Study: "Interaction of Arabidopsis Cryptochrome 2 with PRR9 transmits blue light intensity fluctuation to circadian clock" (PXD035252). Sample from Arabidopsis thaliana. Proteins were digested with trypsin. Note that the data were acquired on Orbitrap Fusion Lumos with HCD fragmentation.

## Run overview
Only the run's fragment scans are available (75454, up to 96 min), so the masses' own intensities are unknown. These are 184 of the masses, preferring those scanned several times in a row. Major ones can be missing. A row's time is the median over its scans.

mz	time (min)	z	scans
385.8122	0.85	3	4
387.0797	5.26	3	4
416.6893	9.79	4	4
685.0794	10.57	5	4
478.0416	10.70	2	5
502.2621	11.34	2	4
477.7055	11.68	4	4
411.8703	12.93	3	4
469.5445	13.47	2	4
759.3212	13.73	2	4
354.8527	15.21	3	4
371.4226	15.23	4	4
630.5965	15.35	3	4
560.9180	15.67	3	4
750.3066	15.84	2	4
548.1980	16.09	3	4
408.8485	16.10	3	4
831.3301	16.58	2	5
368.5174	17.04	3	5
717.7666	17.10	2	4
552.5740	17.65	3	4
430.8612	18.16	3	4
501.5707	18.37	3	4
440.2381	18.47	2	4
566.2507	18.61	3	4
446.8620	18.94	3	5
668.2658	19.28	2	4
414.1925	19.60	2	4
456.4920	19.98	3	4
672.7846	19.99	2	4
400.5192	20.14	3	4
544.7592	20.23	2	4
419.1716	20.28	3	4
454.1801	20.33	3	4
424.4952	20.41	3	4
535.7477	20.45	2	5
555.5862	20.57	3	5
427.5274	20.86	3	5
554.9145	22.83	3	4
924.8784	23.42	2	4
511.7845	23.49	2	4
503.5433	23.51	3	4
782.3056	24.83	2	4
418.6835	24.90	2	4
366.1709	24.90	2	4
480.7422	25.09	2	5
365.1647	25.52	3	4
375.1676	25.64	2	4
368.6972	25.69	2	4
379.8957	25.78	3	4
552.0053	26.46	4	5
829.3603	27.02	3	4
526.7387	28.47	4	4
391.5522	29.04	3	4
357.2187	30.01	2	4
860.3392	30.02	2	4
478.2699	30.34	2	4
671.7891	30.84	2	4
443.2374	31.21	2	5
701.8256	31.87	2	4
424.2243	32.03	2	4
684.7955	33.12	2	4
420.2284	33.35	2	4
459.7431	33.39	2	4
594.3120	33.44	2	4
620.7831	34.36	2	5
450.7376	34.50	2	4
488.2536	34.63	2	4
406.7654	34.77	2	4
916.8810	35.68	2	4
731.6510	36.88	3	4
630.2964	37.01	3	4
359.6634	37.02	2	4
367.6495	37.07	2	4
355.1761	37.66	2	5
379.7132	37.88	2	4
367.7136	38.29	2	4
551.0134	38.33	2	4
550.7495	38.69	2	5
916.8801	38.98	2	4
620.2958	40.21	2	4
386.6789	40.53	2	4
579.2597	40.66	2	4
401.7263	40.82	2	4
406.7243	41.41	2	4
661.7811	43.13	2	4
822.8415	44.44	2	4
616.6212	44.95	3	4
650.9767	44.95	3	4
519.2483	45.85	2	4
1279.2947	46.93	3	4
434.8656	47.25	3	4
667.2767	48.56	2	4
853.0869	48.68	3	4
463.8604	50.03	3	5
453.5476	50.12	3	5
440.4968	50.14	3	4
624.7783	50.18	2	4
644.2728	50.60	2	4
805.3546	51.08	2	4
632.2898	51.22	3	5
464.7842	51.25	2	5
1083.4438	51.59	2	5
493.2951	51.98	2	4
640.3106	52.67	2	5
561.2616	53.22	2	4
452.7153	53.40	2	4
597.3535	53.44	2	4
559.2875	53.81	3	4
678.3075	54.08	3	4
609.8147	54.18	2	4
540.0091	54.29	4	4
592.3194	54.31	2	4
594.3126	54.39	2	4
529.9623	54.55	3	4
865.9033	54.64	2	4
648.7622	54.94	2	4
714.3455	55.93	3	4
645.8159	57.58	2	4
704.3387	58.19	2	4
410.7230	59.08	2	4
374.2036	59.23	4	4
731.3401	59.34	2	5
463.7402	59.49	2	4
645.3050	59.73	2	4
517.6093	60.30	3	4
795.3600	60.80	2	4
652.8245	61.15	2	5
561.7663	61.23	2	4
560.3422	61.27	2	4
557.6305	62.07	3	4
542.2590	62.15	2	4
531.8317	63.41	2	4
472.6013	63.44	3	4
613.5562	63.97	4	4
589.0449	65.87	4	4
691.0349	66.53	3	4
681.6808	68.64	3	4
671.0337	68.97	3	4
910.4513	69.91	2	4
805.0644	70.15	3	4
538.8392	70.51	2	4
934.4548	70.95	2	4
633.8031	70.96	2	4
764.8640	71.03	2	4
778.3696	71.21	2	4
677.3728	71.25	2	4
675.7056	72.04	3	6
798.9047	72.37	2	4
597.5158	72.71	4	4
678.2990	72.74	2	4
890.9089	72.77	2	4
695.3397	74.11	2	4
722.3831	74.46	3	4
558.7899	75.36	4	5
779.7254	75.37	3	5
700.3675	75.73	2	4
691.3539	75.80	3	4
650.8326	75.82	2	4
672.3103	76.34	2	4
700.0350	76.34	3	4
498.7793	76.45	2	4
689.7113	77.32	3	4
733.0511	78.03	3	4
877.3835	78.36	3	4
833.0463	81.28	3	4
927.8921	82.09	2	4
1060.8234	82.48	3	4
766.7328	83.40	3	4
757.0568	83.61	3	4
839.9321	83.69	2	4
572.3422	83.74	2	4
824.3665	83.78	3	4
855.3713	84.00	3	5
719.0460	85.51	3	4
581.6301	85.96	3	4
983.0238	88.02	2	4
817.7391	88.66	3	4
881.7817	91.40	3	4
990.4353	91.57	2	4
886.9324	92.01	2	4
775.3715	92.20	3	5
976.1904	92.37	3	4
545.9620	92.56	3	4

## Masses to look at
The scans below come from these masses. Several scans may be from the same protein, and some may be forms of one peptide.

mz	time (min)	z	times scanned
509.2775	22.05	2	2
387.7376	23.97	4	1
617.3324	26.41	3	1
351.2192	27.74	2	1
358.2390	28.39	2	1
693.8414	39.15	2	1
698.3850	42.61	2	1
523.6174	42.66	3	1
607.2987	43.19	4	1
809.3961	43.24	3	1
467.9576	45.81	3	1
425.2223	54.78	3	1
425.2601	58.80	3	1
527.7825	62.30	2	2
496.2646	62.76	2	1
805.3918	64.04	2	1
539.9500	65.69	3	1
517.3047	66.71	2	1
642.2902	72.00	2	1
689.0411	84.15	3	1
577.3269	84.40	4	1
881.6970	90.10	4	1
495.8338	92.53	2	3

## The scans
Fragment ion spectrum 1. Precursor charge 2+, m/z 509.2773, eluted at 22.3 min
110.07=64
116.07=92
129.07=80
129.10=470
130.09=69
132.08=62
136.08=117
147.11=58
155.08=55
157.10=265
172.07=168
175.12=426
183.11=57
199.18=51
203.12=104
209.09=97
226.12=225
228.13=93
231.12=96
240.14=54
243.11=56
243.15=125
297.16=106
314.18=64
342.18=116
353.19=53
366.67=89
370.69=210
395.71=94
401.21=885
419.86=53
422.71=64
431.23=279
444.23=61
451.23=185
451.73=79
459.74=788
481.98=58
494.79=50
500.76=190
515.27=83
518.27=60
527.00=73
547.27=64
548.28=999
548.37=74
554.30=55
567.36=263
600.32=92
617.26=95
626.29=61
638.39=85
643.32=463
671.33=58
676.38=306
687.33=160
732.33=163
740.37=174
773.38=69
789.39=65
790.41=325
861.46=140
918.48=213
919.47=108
Likeliest peptide: VGANKFPER (very high)
Assignments: internal GA = 129.07, a(2) = 129.10, b(2) = 157.10, y(1) = 175.12, b(3) = 228.13, internal GAN = 243.11, internal NK = 243.15, a(4) = 314.18, b(4) = 342.18, y(6)^2 = 395.71, y(3) = 401.21, y(7)-NH3^2 = 422.71, y(7)^2 = 431.23, y(8)-NH3^2 = 451.23, y(8)^2 = 459.74, precursor-NH3^2 = 500.76, y(4) = 548.28, b(6)-NH3 = 600.32, y(5) = 676.38, y(7) = 861.46, y(8) = 918.48

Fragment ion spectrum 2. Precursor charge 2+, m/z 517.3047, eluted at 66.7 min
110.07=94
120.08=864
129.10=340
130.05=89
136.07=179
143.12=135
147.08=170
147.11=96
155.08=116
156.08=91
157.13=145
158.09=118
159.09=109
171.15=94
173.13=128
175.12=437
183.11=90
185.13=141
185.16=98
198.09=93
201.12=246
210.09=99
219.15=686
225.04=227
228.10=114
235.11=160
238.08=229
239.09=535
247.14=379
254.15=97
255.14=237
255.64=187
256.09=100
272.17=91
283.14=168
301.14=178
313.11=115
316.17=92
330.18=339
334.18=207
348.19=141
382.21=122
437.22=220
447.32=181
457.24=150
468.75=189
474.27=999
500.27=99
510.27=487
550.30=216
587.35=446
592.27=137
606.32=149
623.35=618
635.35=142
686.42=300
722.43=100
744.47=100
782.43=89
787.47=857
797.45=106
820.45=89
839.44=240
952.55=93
Likeliest peptide: VFTVIPTTR (very high)
Assignments: imm(F) = 120.08, y(1)-NH3 = 158.09, y(1) = 175.12, a(2) = 219.15, b(2) = 247.14, b(3)-H2O = 330.18, b(3) = 348.19, y(4)-NH3 = 457.24, y(4) = 474.27, y(5) = 587.35, y(6) = 686.42, y(7) = 787.47

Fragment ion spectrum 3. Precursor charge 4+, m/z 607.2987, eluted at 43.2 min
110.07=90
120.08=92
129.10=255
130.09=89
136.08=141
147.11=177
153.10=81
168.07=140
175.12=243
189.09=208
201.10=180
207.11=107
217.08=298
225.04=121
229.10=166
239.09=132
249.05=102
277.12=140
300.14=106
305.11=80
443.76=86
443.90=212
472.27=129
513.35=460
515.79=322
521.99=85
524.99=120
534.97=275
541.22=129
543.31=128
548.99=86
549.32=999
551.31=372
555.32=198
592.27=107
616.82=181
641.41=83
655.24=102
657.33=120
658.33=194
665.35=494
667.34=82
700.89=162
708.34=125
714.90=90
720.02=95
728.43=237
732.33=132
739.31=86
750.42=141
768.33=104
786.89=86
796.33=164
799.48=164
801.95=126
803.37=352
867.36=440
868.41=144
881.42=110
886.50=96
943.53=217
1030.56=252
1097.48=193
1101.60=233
Likeliest peptide: SEILHSSNNDPMASGSASQPLKR (very high)
Assignments: imm(H) = 110.07, y(1) = 175.12, a(2) = 189.09, internal PM-CO = 201.10, b(2) = 217.08, internal PM = 229.10, internal PMA = 300.14, y(8)^2 = 443.76, y(13)^3 = 443.90, y(9)^2 = 472.27, y(4) = 513.35, y(10)^2 = 515.79, y(11)^2 = 551.31, y(12)^2 = 616.82, y(5) = 641.41, y(13)^2 = 665.35, b(6) = 667.34, y(6) = 728.43, y(7) = 799.48, b(8) = 868.41, y(8) = 886.50, y(9) = 943.53, y(10) = 1030.56, b(10) = 1097.48, y(11) = 1101.60

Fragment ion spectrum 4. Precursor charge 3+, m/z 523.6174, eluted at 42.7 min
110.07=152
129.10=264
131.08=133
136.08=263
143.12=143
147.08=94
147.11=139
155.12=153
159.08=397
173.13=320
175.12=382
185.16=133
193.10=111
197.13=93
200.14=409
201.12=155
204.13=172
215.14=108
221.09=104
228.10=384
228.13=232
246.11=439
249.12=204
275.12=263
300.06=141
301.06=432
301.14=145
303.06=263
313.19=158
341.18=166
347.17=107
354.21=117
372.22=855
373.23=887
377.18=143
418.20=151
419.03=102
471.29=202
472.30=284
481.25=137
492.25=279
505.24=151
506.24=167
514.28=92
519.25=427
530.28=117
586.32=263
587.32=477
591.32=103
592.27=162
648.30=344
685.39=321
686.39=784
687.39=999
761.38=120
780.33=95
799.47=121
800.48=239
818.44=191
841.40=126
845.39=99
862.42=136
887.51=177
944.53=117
Likeliest peptide: KTNHLLTLEGASER (high)
Assignments: imm(H) = 110.07, y(1) = 175.12, b(6)^2 = 354.21, b(4) = 481.25, y(5) = 519.25, y(6) = 648.30, y(7) = 761.38, y(8)-NH3 = 845.39, y(8) = 862.42
Further peaks fit a co-eluting peptide: TGSIVDVPAGK, 2+, precursor 522.29. Ions: y(1) = 147.11, b(2) = 159.08, y(2) = 204.13, b(3) = 246.11, y(4) = 372.22, y(5) = 471.29, y(6) = 586.32, y(7) = 685.39

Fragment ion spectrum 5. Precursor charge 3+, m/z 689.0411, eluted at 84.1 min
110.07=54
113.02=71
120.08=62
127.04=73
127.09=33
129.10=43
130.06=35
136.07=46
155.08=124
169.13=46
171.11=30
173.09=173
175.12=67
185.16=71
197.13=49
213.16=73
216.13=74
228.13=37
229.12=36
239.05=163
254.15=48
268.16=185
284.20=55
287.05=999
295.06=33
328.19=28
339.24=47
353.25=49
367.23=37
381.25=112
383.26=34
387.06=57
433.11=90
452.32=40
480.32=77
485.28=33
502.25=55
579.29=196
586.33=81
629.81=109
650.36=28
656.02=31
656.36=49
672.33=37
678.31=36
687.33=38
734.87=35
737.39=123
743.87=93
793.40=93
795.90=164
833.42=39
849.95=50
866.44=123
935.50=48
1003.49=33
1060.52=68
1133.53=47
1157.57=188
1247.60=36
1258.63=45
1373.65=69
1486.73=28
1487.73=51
Likeliest peptide: VPGLLVIDTPGHESFTNLR (moderate) / VPGILVIDTPGHESFTNLR (very low)
Assignments, assuming the first: imm(H) = 110.07, imm(F) = 120.08, a(2) = 169.13, y(1) = 175.12, b(2) = 197.13, b(3) = 254.15, internal PGL = 268.16, internal GLL = 284.20, internal VID = 328.19, a(4) = 339.24, b(4) = 367.23, internal PGLL = 381.25, internal GLLV = 383.26, a(5) = 452.32, b(5) = 480.32, y(4)-H2O = 485.28, y(8)^2 = 502.25, y(10)^2 = 579.29, y(11)^2 = 629.81, y(5) = 650.36, y(18)^3 = 656.02, y(18)^3 isotope = 656.36, y(12)-H2O^2 = 678.31, y(12)^2 = 687.33, y(13)-H2O^2 = 734.87, y(6) = 737.39, y(13)^2 = 743.87, y(14)^2 = 793.40, y(15)^2 = 849.95, y(7) = 866.44, y(8) = 1003.49, y(9) = 1060.52, y(10) = 1157.57, y(11) = 1258.63, y(12) = 1373.65, y(13) = 1486.73

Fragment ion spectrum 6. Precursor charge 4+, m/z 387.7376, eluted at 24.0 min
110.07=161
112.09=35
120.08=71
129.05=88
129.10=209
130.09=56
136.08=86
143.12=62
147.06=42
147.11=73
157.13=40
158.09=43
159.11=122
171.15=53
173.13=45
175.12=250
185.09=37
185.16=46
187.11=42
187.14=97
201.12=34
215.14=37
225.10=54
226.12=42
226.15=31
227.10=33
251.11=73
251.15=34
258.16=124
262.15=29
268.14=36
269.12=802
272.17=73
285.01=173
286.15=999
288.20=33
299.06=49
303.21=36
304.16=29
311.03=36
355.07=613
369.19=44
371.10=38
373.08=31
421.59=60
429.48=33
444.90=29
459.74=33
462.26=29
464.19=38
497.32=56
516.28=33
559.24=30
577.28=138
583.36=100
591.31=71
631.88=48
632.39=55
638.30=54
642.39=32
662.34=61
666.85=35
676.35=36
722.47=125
Likeliest peptide: VSVPSVEKPKPKPR (very high)
Assignments: imm(R-NH3) = 112.09, y(1)-NH3 = 158.09, a(2) = 159.11, y(1) = 175.12, b(2) = 187.11, y(2) = 272.17, y(11)^3 = 421.59, b(9)^2 = 462.26, y(4) = 497.32, y(10)^2 = 583.36, y(11)^2 = 631.88, y(11)^2 isotope = 632.39, y(6) = 722.47

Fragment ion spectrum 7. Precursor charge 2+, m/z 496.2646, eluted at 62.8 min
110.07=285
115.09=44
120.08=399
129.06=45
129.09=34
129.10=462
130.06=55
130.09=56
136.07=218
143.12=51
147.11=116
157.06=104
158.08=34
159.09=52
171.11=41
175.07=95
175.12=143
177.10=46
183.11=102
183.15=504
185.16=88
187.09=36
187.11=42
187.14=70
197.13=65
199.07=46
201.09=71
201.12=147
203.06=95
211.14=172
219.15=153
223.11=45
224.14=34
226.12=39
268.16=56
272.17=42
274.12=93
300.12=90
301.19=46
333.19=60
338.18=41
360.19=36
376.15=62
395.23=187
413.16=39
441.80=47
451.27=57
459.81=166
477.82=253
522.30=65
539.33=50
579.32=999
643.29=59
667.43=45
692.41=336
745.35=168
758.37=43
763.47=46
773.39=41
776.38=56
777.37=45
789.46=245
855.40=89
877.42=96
Likeliest peptide: SDPIGALYR (very high)
Assignments: imm(Y) = 136.07, a(2) = 175.07, y(1) = 175.12, b(2) = 203.06, internal PIG = 268.16, b(3) = 300.12, y(2) = 338.18, y(7)^2 = 395.23, y(3) = 451.27, y(4) = 522.30, y(5) = 579.32, y(6) = 692.41, y(7) = 789.46

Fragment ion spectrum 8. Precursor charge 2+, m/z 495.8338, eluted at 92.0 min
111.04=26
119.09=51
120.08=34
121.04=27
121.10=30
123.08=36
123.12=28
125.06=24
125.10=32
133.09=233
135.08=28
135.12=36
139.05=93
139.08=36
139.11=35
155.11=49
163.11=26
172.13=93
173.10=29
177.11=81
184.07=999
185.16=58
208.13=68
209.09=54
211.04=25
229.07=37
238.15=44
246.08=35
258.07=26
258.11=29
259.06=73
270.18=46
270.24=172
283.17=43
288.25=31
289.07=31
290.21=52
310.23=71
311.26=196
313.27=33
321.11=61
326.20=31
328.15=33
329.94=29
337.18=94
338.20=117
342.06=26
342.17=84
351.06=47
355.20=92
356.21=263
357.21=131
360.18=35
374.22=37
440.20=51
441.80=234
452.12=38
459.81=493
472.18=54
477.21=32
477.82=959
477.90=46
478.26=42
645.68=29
Likeliest peptide: none found

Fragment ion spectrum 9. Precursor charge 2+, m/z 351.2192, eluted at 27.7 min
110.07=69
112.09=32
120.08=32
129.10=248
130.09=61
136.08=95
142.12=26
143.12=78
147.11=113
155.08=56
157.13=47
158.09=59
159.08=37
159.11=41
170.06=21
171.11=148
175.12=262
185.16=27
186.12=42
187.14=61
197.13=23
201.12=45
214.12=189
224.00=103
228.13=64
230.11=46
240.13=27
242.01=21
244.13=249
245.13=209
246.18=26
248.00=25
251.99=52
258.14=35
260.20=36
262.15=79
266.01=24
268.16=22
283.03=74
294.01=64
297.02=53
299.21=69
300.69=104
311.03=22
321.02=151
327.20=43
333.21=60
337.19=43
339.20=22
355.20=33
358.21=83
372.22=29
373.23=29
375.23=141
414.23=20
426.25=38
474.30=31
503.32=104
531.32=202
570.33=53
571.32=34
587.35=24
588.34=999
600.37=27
Likeliest peptide: IGGVISR (very high)
Assignments: imm(R-NH3) = 112.09, a(2) = 143.12, y(1)-NH3 = 158.09, b(2) = 171.11, y(1) = 175.12, internal IS = 201.12, internal GGV = 214.12, b(3) = 228.13, y(2) = 262.15, a(4) = 299.21, b(4) = 327.20, y(3)-NH3 = 358.21, y(3) = 375.23, y(4) = 474.30, y(5) = 531.32, y(6)-H2O = 570.33, y(6)-NH3 = 571.32, y(6) = 588.34

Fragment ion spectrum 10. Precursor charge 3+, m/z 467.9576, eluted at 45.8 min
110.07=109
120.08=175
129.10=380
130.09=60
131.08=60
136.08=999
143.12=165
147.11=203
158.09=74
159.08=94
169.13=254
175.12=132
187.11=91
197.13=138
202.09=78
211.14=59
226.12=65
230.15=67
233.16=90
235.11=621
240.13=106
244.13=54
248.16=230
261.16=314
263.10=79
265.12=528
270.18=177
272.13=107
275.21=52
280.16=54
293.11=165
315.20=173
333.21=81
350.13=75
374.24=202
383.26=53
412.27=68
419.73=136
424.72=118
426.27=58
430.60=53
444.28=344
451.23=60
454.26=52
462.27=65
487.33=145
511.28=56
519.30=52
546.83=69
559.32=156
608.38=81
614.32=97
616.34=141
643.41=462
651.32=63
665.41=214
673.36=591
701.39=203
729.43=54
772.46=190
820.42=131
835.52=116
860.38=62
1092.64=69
Likeliest peptide: IPVSGIGIGPVHKK (high)
Assignments: imm(H) = 110.07, y(1)-H2O = 129.10, y(1)-NH3 = 130.09, y(1) = 147.11, b(2) = 211.14, y(2) = 275.21, y(6)^2 = 333.21, y(3) = 412.27, a(5) = 426.27, b(5) = 454.26, y(11)^2 = 546.83, y(5) = 608.38, y(6) = 665.41, y(8) = 835.52, y(11) = 1092.64
Further peaks fit a co-eluting peptide: YEGVILNK, 2+, precursor 468.26. Ions: y(2) = 261.16, b(2) = 293.11, b(3) = 350.13, y(3) = 374.24, y(6) = 643.41, y(7) = 772.46

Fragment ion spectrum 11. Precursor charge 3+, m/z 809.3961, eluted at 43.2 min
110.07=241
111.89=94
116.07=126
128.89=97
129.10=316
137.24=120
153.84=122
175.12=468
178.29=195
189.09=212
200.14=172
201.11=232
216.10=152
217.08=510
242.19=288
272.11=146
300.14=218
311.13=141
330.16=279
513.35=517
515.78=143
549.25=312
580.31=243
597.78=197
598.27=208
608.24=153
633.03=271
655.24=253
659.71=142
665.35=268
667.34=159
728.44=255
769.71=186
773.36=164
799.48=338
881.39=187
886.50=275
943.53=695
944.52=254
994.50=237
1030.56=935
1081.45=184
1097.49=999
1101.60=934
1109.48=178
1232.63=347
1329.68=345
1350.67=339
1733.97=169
The same neutral mass as scan 3, in a different charge state and at about the same time. The peaks in common include scan 3's y(6), y(7), y(8), y(9), y(10), y(10)^2, y(11) and y(13)^2.
Likeliest peptide: SEILHSSNNDPMASGSASQPLKR (very high)
Assignments: imm(H) = 110.07, y(1) = 175.12, a(2) = 189.09, y(3)-NH3^2 = 200.14, internal SQ = 216.10, b(2) = 217.08, internal LK = 242.19, internal PMA = 300.14, b(3) = 330.16, y(4) = 513.35, y(10)^2 = 515.78, b(10)^2 = 549.25, b(5) = 580.31, y(13)^2 = 665.35, b(6) = 667.34, y(6) = 728.44, y(7) = 799.48, y(8) = 886.50, y(9) = 943.53, y(10) = 1030.56, b(10) = 1097.49, y(11) = 1101.60, y(12) = 1232.63, y(13) = 1329.68

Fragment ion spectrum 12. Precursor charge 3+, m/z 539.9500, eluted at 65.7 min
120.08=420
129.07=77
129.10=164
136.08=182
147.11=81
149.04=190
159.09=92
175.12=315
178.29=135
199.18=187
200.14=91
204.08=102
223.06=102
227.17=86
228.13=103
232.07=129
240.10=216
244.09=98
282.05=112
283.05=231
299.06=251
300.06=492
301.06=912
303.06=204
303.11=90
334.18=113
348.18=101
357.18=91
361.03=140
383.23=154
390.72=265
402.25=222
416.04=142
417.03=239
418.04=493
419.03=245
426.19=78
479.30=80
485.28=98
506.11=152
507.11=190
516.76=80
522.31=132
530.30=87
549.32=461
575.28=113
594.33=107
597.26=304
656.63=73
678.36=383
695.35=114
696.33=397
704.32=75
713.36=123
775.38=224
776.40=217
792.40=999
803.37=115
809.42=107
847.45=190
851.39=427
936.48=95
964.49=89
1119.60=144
Likeliest peptide: QQNKDVINEFNLR (very high)
Assignments: imm(F) = 120.08, y(1) = 175.12, b(2)-NH3 = 240.10, b(6)-H2O^2 = 348.18, b(6)^2 = 357.18, y(3) = 402.25, y(4) = 549.32, b(5)-NH3 = 597.26, y(5) = 678.36, b(6)-H2O = 695.35, b(6)-NH3 = 696.33, b(6) = 713.36, y(6)-NH3 = 775.38, y(6) = 792.40, b(7)-NH3 = 809.42, y(9) = 1119.60

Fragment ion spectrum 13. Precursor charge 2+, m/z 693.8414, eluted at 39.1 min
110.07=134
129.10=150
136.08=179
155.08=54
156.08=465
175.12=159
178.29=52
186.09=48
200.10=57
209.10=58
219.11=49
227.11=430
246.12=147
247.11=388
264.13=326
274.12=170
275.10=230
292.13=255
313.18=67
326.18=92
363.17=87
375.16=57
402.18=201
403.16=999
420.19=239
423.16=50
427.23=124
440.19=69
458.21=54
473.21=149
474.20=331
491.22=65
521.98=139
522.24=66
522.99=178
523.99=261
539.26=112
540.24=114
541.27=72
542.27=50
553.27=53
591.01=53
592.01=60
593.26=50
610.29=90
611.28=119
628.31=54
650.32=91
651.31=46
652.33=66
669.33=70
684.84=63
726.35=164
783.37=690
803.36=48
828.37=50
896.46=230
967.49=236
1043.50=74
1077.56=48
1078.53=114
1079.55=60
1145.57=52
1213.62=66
Likeliest peptide: QYQALGGGANTVAH (very high)
Assignments: imm(H) = 110.07, imm(Y) = 136.08, y(1) = 156.08, internal AN = 186.09, internal QA = 200.10, y(2)-H2O = 209.10, y(2) = 227.11, a(2) = 264.13, b(2)-H2O = 274.12, b(2)-NH3 = 275.10, b(2) = 292.13, internal QAL = 313.18, y(3) = 326.18, internal YQA = 363.17, b(3)-H2O = 402.18, b(3)-NH3 = 403.16, b(3) = 420.19, y(4) = 427.23, b(4)-H2O = 473.21, b(4)-NH3 = 474.20, b(4) = 491.22, y(5) = 541.27, y(7)-H2O = 651.31, y(7) = 669.33, precursor-H2O^2 = 684.84, y(8) = 726.35, y(9) = 783.37, y(10) = 896.46, y(11) = 967.49, y(12)-NH3 = 1078.53

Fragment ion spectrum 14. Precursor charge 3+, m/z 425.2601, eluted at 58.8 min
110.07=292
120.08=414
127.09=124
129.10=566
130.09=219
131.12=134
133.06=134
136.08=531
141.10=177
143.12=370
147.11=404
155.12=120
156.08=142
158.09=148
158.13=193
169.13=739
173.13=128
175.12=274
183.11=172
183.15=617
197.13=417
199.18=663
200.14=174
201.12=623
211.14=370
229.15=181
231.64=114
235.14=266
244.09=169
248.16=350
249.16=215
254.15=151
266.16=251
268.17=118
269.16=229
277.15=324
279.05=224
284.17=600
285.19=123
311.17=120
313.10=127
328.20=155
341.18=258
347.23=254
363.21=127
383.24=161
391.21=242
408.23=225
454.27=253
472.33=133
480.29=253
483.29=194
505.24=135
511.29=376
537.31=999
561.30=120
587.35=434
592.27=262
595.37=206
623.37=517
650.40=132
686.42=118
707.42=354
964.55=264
Compared with scan 10, the neutral mass is about 128.09 Da lighter. Recurring here: scan 10's b(2), b(5) and y(1). Shifted by that mass, divided by the ion's charge: that scan's y(3) to 284.17 (y(2) here), y(5) to 480.29 (y(4) here), y(6) to 537.31 (y(5) here), y(6)^2 to 269.16 (y(5)^2 here), y(8) to 707.42 (y(7) here).
Likeliest peptide: IPVSGIGIGPVHK (very high)
Assignments: imm(H) = 110.07, y(1)-H2O = 129.10, y(1)-NH3 = 130.09, y(1) = 147.11, a(2) = 183.15, b(2) = 211.14, internal GPV = 254.15, y(2)-H2O = 266.16, internal IGP = 268.17, y(5)^2 = 269.16, y(2) = 284.17, internal PVSG = 341.18, y(3) = 383.24, internal GPVH = 391.21, b(5) = 454.27, y(4) = 480.29, internal PVSGIG = 511.29, y(5) = 537.31, y(6) = 650.40, y(7) = 707.42, y(10) = 964.55

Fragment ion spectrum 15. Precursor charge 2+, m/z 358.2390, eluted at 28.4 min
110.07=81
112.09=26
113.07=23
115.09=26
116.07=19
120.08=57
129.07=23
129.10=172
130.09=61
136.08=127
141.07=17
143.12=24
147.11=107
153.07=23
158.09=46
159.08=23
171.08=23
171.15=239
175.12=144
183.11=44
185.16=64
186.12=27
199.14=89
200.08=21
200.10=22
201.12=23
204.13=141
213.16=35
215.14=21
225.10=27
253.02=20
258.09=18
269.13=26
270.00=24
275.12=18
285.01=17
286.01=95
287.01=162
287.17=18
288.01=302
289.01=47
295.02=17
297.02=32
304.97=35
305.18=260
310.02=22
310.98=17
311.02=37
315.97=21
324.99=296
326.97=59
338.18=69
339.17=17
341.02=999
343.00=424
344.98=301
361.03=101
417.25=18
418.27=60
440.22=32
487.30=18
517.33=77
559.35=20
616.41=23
Likeliest peptide: VVVITGK (very high)
Assignments: y(1)-H2O = 129.10, y(1)-NH3 = 130.09, y(1) = 147.11, a(2) = 171.15, y(2)-H2O = 186.12, b(2) = 199.14, y(4)-NH3^2 = 201.12, y(2) = 204.13, y(3)-H2O = 287.17, y(3) = 305.18, y(4) = 418.27, y(5) = 517.33, y(6) = 616.41

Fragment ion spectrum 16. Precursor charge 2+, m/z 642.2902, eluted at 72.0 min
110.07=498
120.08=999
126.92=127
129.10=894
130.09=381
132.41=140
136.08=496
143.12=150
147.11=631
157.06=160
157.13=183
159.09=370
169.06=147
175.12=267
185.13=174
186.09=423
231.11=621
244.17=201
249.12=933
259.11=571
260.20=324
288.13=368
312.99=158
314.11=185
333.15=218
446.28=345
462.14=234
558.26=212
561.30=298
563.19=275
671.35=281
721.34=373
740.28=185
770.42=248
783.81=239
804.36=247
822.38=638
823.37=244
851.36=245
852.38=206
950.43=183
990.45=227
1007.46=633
Likeliest peptide: EFGQTC(cam)DWIK (very high)
Assignments: imm(F) = 120.08, y(1)-H2O = 129.10, y(1)-NH3 = 130.09, y(1) = 147.11, imm(W) = 159.09, internal GQ = 186.09, a(2) = 249.12, b(2)-H2O = 259.11, y(2) = 260.20, internal FGQ = 333.15, y(3) = 446.28, internal C(cam)DW = 462.14, y(4) = 561.30, internal TC(cam)DW = 563.19, y(5) = 721.34, y(6)-H2O = 804.36, y(6) = 822.38, y(7) = 950.43, y(8)-NH3 = 990.45, y(8) = 1007.46

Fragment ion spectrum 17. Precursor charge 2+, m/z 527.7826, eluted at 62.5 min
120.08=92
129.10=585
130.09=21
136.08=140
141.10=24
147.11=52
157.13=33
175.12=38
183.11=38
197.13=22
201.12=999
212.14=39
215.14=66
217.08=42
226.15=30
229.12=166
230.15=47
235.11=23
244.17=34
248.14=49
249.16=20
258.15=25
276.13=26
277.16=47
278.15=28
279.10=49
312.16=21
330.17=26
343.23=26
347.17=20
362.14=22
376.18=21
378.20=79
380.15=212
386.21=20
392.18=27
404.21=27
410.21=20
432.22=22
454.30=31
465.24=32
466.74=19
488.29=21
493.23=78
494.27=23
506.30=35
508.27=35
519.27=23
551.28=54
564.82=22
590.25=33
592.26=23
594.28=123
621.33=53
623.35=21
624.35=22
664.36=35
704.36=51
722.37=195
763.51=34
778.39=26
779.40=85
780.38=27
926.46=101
Likeliest peptide: KFDIFQEK (high)
Assignments: imm(F) = 120.08, y(1)-H2O = 129.10, y(1)-NH3 = 130.09, y(1) = 147.11, y(2)-H2O = 258.15, y(3)-H2O = 386.21, y(3) = 404.21, precursor-NH3^2 = 519.27, y(4) = 551.28, y(5) = 664.36, b(6) = 779.40, y(7) = 926.46

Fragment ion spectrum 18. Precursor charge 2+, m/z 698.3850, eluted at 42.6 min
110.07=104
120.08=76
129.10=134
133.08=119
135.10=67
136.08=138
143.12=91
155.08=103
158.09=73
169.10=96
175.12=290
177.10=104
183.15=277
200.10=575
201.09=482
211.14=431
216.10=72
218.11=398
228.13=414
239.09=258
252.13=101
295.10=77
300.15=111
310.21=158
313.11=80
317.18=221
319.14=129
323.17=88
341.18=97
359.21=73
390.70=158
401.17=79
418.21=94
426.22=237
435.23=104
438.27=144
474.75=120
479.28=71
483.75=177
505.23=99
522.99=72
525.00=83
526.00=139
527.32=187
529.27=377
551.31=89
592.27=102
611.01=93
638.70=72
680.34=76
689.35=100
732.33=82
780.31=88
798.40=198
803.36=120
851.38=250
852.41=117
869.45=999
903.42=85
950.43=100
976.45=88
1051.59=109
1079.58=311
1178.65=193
Likeliest peptide: KNGSAAPATAPIVQA (high)
Assignments: internal AP = 169.10, internal PI-CO = 183.15, y(2)-H2O = 200.10, y(2)-NH3 = 201.09, internal PI = 211.14, internal GSA = 216.10, y(2) = 218.11, internal VQ = 228.13, y(3)-NH3 = 300.15, internal PIV = 310.21, y(3) = 317.18, internal APAT = 341.18, b(9)-H2O^2 = 390.70, b(10)-H2O^2 = 426.22, b(10)^2 = 435.23, internal PIVQ = 438.27, b(11)-H2O^2 = 474.75, b(11)^2 = 483.75, y(5) = 527.32, b(6) = 529.27, b(8)-NH3 = 680.34, b(9) = 798.40, b(10)-NH3 = 852.41, b(10) = 869.45, a(12) = 1051.59, b(12) = 1079.58, b(13) = 1178.65

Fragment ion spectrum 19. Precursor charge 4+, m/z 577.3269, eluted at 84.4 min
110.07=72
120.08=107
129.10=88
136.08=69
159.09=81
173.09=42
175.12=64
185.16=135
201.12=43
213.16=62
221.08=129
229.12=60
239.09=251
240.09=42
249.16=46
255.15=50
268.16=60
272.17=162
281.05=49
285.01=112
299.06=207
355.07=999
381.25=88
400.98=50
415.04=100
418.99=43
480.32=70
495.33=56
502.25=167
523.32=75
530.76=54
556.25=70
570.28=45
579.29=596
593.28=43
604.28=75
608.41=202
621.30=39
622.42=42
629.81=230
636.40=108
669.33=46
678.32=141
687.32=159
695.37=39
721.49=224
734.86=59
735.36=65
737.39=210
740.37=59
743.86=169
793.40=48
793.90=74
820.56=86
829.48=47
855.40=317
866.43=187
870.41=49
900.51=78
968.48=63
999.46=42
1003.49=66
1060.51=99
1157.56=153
Likeliest peptide: LKVPGLLVIDTPGHESFTNLR (moderate) / LKVPGILVIDTPGHESFTNLR (very low)
Assignments, assuming the first: imm(H) = 110.07, imm(F) = 120.08, y(1) = 175.12, internal LV-CO = 185.16, internal ID-CO = 201.12, internal LV = 213.16, internal ID = 229.12, internal PGL = 268.16, internal PGLL = 381.25, internal PGLLV = 480.32, b(5) = 495.33, y(8)^2 = 502.25, y(9)^2 = 530.76, y(10)-H2O^2 = 570.28, y(10)^2 = 579.29, b(6) = 608.41, y(11)-NH3^2 = 621.30, y(11)^2 = 629.81, y(12)-H2O^2 = 678.32, y(12)^2 = 687.32, b(7) = 721.49, y(13)-H2O^2 = 734.86, y(13)-NH3^2 = 735.36, y(6) = 737.39, y(13)^2 = 743.86, y(14)^2 = 793.40, y(14)^2 isotope = 793.90, b(8) = 820.56, y(7) = 866.43, y(8) = 1003.49, y(9) = 1060.51, y(10) = 1157.56

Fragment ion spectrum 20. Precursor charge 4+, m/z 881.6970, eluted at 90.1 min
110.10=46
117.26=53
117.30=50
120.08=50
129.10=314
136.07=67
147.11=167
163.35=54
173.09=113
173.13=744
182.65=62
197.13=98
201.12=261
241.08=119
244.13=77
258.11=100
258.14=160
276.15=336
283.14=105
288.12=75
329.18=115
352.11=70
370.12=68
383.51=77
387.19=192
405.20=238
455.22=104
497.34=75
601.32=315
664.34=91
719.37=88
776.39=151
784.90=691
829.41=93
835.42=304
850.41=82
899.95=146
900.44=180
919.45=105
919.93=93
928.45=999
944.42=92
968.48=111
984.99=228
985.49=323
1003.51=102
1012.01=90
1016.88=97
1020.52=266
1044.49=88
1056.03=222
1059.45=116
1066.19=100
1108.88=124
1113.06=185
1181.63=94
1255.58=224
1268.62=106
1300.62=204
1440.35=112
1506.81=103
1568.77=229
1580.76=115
Likeliest peptide: TVQEEEDLDKLLAALGETPAAERPASSTPVEEK (very high)
Assignments: y(1)-H2O = 129.10, y(1) = 147.11, a(2) = 173.13, internal PV = 197.13, b(2) = 201.12, internal DK = 244.13, internal QE = 258.11, y(2)-H2O = 258.14, y(2) = 276.15, internal GET = 288.12, b(3) = 329.18, y(3)-H2O = 387.19, y(3) = 405.20, y(5) = 601.32, y(15)-NH3^2 = 776.39, y(15)^2 = 784.90, y(16)^2 = 835.42, y(17)^2 = 899.95, y(17)^2 isotope = 900.44, b(17)-NH3^2 = 919.45, y(18)-NH3^2 = 919.93, y(18)^2 = 928.45, b(8) = 944.42, y(19)^2 = 984.99, y(19)^2 isotope = 985.49, y(20)-NH3^2 = 1012.01, y(20)^2 = 1020.52, y(21)^2 = 1056.03, b(9) = 1059.45, b(11) = 1300.62, y(15) = 1568.77

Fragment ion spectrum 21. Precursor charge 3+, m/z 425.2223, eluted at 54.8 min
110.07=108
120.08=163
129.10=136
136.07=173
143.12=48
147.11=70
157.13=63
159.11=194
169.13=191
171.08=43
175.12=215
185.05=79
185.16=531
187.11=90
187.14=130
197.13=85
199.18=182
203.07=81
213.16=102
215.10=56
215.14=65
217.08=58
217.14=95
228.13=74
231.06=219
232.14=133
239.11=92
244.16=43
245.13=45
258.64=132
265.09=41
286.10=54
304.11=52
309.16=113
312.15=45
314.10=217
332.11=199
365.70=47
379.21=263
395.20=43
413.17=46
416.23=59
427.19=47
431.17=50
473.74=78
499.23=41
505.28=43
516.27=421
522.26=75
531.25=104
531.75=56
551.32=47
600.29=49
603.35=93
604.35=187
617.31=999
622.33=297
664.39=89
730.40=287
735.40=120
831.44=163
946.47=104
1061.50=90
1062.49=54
Likeliest peptide: IVDDTITHFGR (very high)
Assignments: imm(H) = 110.07, imm(F) = 120.08, y(1) = 175.12, a(2) = 185.16, internal VD-CO = 187.11, internal TI-CO = 187.14, internal TI-H2O = 197.13, internal DD-CO = 203.07, b(2) = 213.16, internal VD = 215.10, internal TI = 215.14, internal DT = 217.08, internal DD = 231.06, y(2) = 232.14, internal TH = 239.11, y(4)^2 = 258.64, y(5)^2 = 309.16, internal DDT-H2O = 314.10, internal DDT = 332.11, y(6)^2 = 365.70, y(3) = 379.21, y(7)^2 = 416.23, internal VDDT = 431.17, y(8)^2 = 473.74, y(4) = 516.27, y(9)^2 = 531.25, y(5)-NH3 = 600.29, y(5) = 617.31, y(6) = 730.40, y(7) = 831.44, y(8) = 946.47, y(9) = 1061.50

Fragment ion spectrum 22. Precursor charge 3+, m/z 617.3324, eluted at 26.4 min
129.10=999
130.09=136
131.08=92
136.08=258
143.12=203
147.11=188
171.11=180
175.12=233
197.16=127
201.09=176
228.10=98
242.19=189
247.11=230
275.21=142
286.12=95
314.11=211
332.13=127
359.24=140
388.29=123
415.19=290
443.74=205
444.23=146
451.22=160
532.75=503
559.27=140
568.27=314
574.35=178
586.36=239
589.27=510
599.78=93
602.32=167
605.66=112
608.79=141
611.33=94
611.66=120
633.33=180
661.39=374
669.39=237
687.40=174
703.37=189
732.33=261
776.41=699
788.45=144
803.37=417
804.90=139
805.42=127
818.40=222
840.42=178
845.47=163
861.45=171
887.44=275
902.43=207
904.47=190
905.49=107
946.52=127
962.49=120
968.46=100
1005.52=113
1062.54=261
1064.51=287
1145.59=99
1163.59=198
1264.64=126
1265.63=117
Likeliest peptide: KIGTSVTTGTQDSGELKK (very high)
Assignments: y(1)-H2O = 129.10, y(1)-NH3 = 130.09, y(1) = 147.11, b(2) = 242.19, y(2) = 275.21, y(3) = 388.29, y(8)-H2O^2 = 443.74, y(5) = 574.35, b(6) = 586.36, precursor-H2O^3 = 611.33, precursor-NH3^3 = 611.66, y(6) = 661.39, b(7)-H2O = 669.39, b(7) = 687.40, y(7) = 776.41, b(8) = 788.45, b(9) = 845.47, y(17)^2 = 861.45, y(8)-NH3 = 887.44, y(8) = 904.47, b(10) = 946.52, y(9) = 1005.52, y(10) = 1062.54, y(11) = 1163.59, y(12) = 1264.64

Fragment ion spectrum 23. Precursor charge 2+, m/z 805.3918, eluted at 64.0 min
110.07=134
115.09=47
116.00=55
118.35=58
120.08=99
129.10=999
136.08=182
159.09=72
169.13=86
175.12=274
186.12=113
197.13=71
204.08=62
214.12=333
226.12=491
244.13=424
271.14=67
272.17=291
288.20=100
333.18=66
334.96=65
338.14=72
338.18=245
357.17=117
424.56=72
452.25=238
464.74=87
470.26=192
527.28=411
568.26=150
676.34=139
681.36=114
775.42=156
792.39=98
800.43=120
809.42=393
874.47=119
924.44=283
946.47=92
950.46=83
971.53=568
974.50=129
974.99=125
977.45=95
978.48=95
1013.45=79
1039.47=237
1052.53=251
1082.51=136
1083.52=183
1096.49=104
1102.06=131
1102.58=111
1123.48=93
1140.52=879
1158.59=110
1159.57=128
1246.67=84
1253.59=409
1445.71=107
Likeliest peptide: (ac)-ADKLTDDQITEYR (very high)
Assignments: imm(Y) = 136.08, y(1) = 175.12, y(2) = 338.18, b(3) = 357.17, b(4)-H2O = 452.25, b(4) = 470.26, y(4) = 568.26, y(5) = 681.36, y(6)-NH3 = 792.39, y(6) = 809.42, y(7) = 924.44, y(8) = 1039.47, y(9)-NH3 = 1123.48, y(9) = 1140.52, y(10) = 1253.59

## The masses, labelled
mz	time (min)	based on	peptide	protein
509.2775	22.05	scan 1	VGANKFPER	PIP1-1 (or a close relative)
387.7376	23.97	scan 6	VSVPSVEKPKPKPR	PYRE-F
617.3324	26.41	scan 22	KIGTSVTTGTQDSGELKK	H15 domain-containing protein (A0A5S9XER3)
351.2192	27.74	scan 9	IGGVISR	H15 domain-containing protein (A0A5S9XER3)
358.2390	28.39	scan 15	VVVITGK	Eukaryotic translation initiation factor 5B (A0A7G2E3E1)
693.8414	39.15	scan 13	QYQALGGGANTVAH	PIP1-1
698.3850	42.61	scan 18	KNGSAAPATAPIVQA	H15 domain-containing protein (A0A5S9XER3)
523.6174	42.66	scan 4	KTNHLLTLEGASER	NAD(P)-binding Rossmann-fold superfamily protein (F4HQ07)
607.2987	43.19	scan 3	SEILHSSNNDPMASGSASQPLKR	H15 domain-containing protein (A0A5S9XER3)
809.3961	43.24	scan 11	SEILHSSNNDPMASGSASQPLKR	H15 domain-containing protein (A0A5S9XER3)
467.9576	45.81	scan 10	IPVSGIGIGPVHKK	Eukaryotic translation initiation factor 5B (A0A7G2E3E1)
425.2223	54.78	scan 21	IVDDTITHFGR	HSD1
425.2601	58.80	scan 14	IPVSGIGIGPVHK	Eukaryotic translation initiation factor 5B (A0A7G2E3E1)
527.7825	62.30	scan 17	KFDIFQEK	H15 domain-containing protein (A0A5S9XER3)
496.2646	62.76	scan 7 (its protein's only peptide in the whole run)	SDPIGALYR	PDF1 (rests on one peptide)
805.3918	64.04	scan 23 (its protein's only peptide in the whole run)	(ac)-ADKLTDDQITEYR	CML12 (rests on one peptide)
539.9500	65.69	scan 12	QQNKDVINEFNLR	Eukaryotic translation initiation factor 5B (A0A7G2E3E1)
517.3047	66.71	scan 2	VFTVIPTTR	hypothetical protein (A0A7G2FN03)
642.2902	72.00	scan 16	EFGQTC(cam)DWIK	HSP90-6
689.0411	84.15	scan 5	VPGLLVIDTPGHESFTNLR (I or L uncertain)	Eukaryotic translation initiation factor 5B (A0A7G2E3E1)
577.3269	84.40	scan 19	LKVPGLLVIDTPGHESFTNLR (I or L uncertain)	Eukaryotic translation initiation factor 5B (A0A7G2E3E1)
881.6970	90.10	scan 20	TVQEEEDLDKLLAALGETPAAERPASSTPVEEK	Eukaryotic translation initiation factor 5B (A0A7G2E3E1)
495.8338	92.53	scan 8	unlabelled	-

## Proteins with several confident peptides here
- Scans 1 and 13: 2 peptides of Aquaporin PIP1-1 (PIP1-1, P61837). These scans cover residues 10-18 and 157-170 of its 286 residues. 1 of the peptides could also come from a close relative.
- Scans 3, 9, 11, 17, 18 and 22: 5 peptides of H15 domain-containing protein (C24_LOCUS13037, A0A5S9XER3). These scans cover residues 157-179, 241-255, 340-346 and 364-389 of its 480 residues.
- Scans 5, 10, 12, 14, 15, 19 and 20: 7 peptides of Eukaryotic translation initiation factor 5B (AT9943_LOCUS5686, A0A7G2E3E1). These scans cover residues 57-63, 296-328, 765-785, 850-862 and 1077-1090 of its 1311 residues.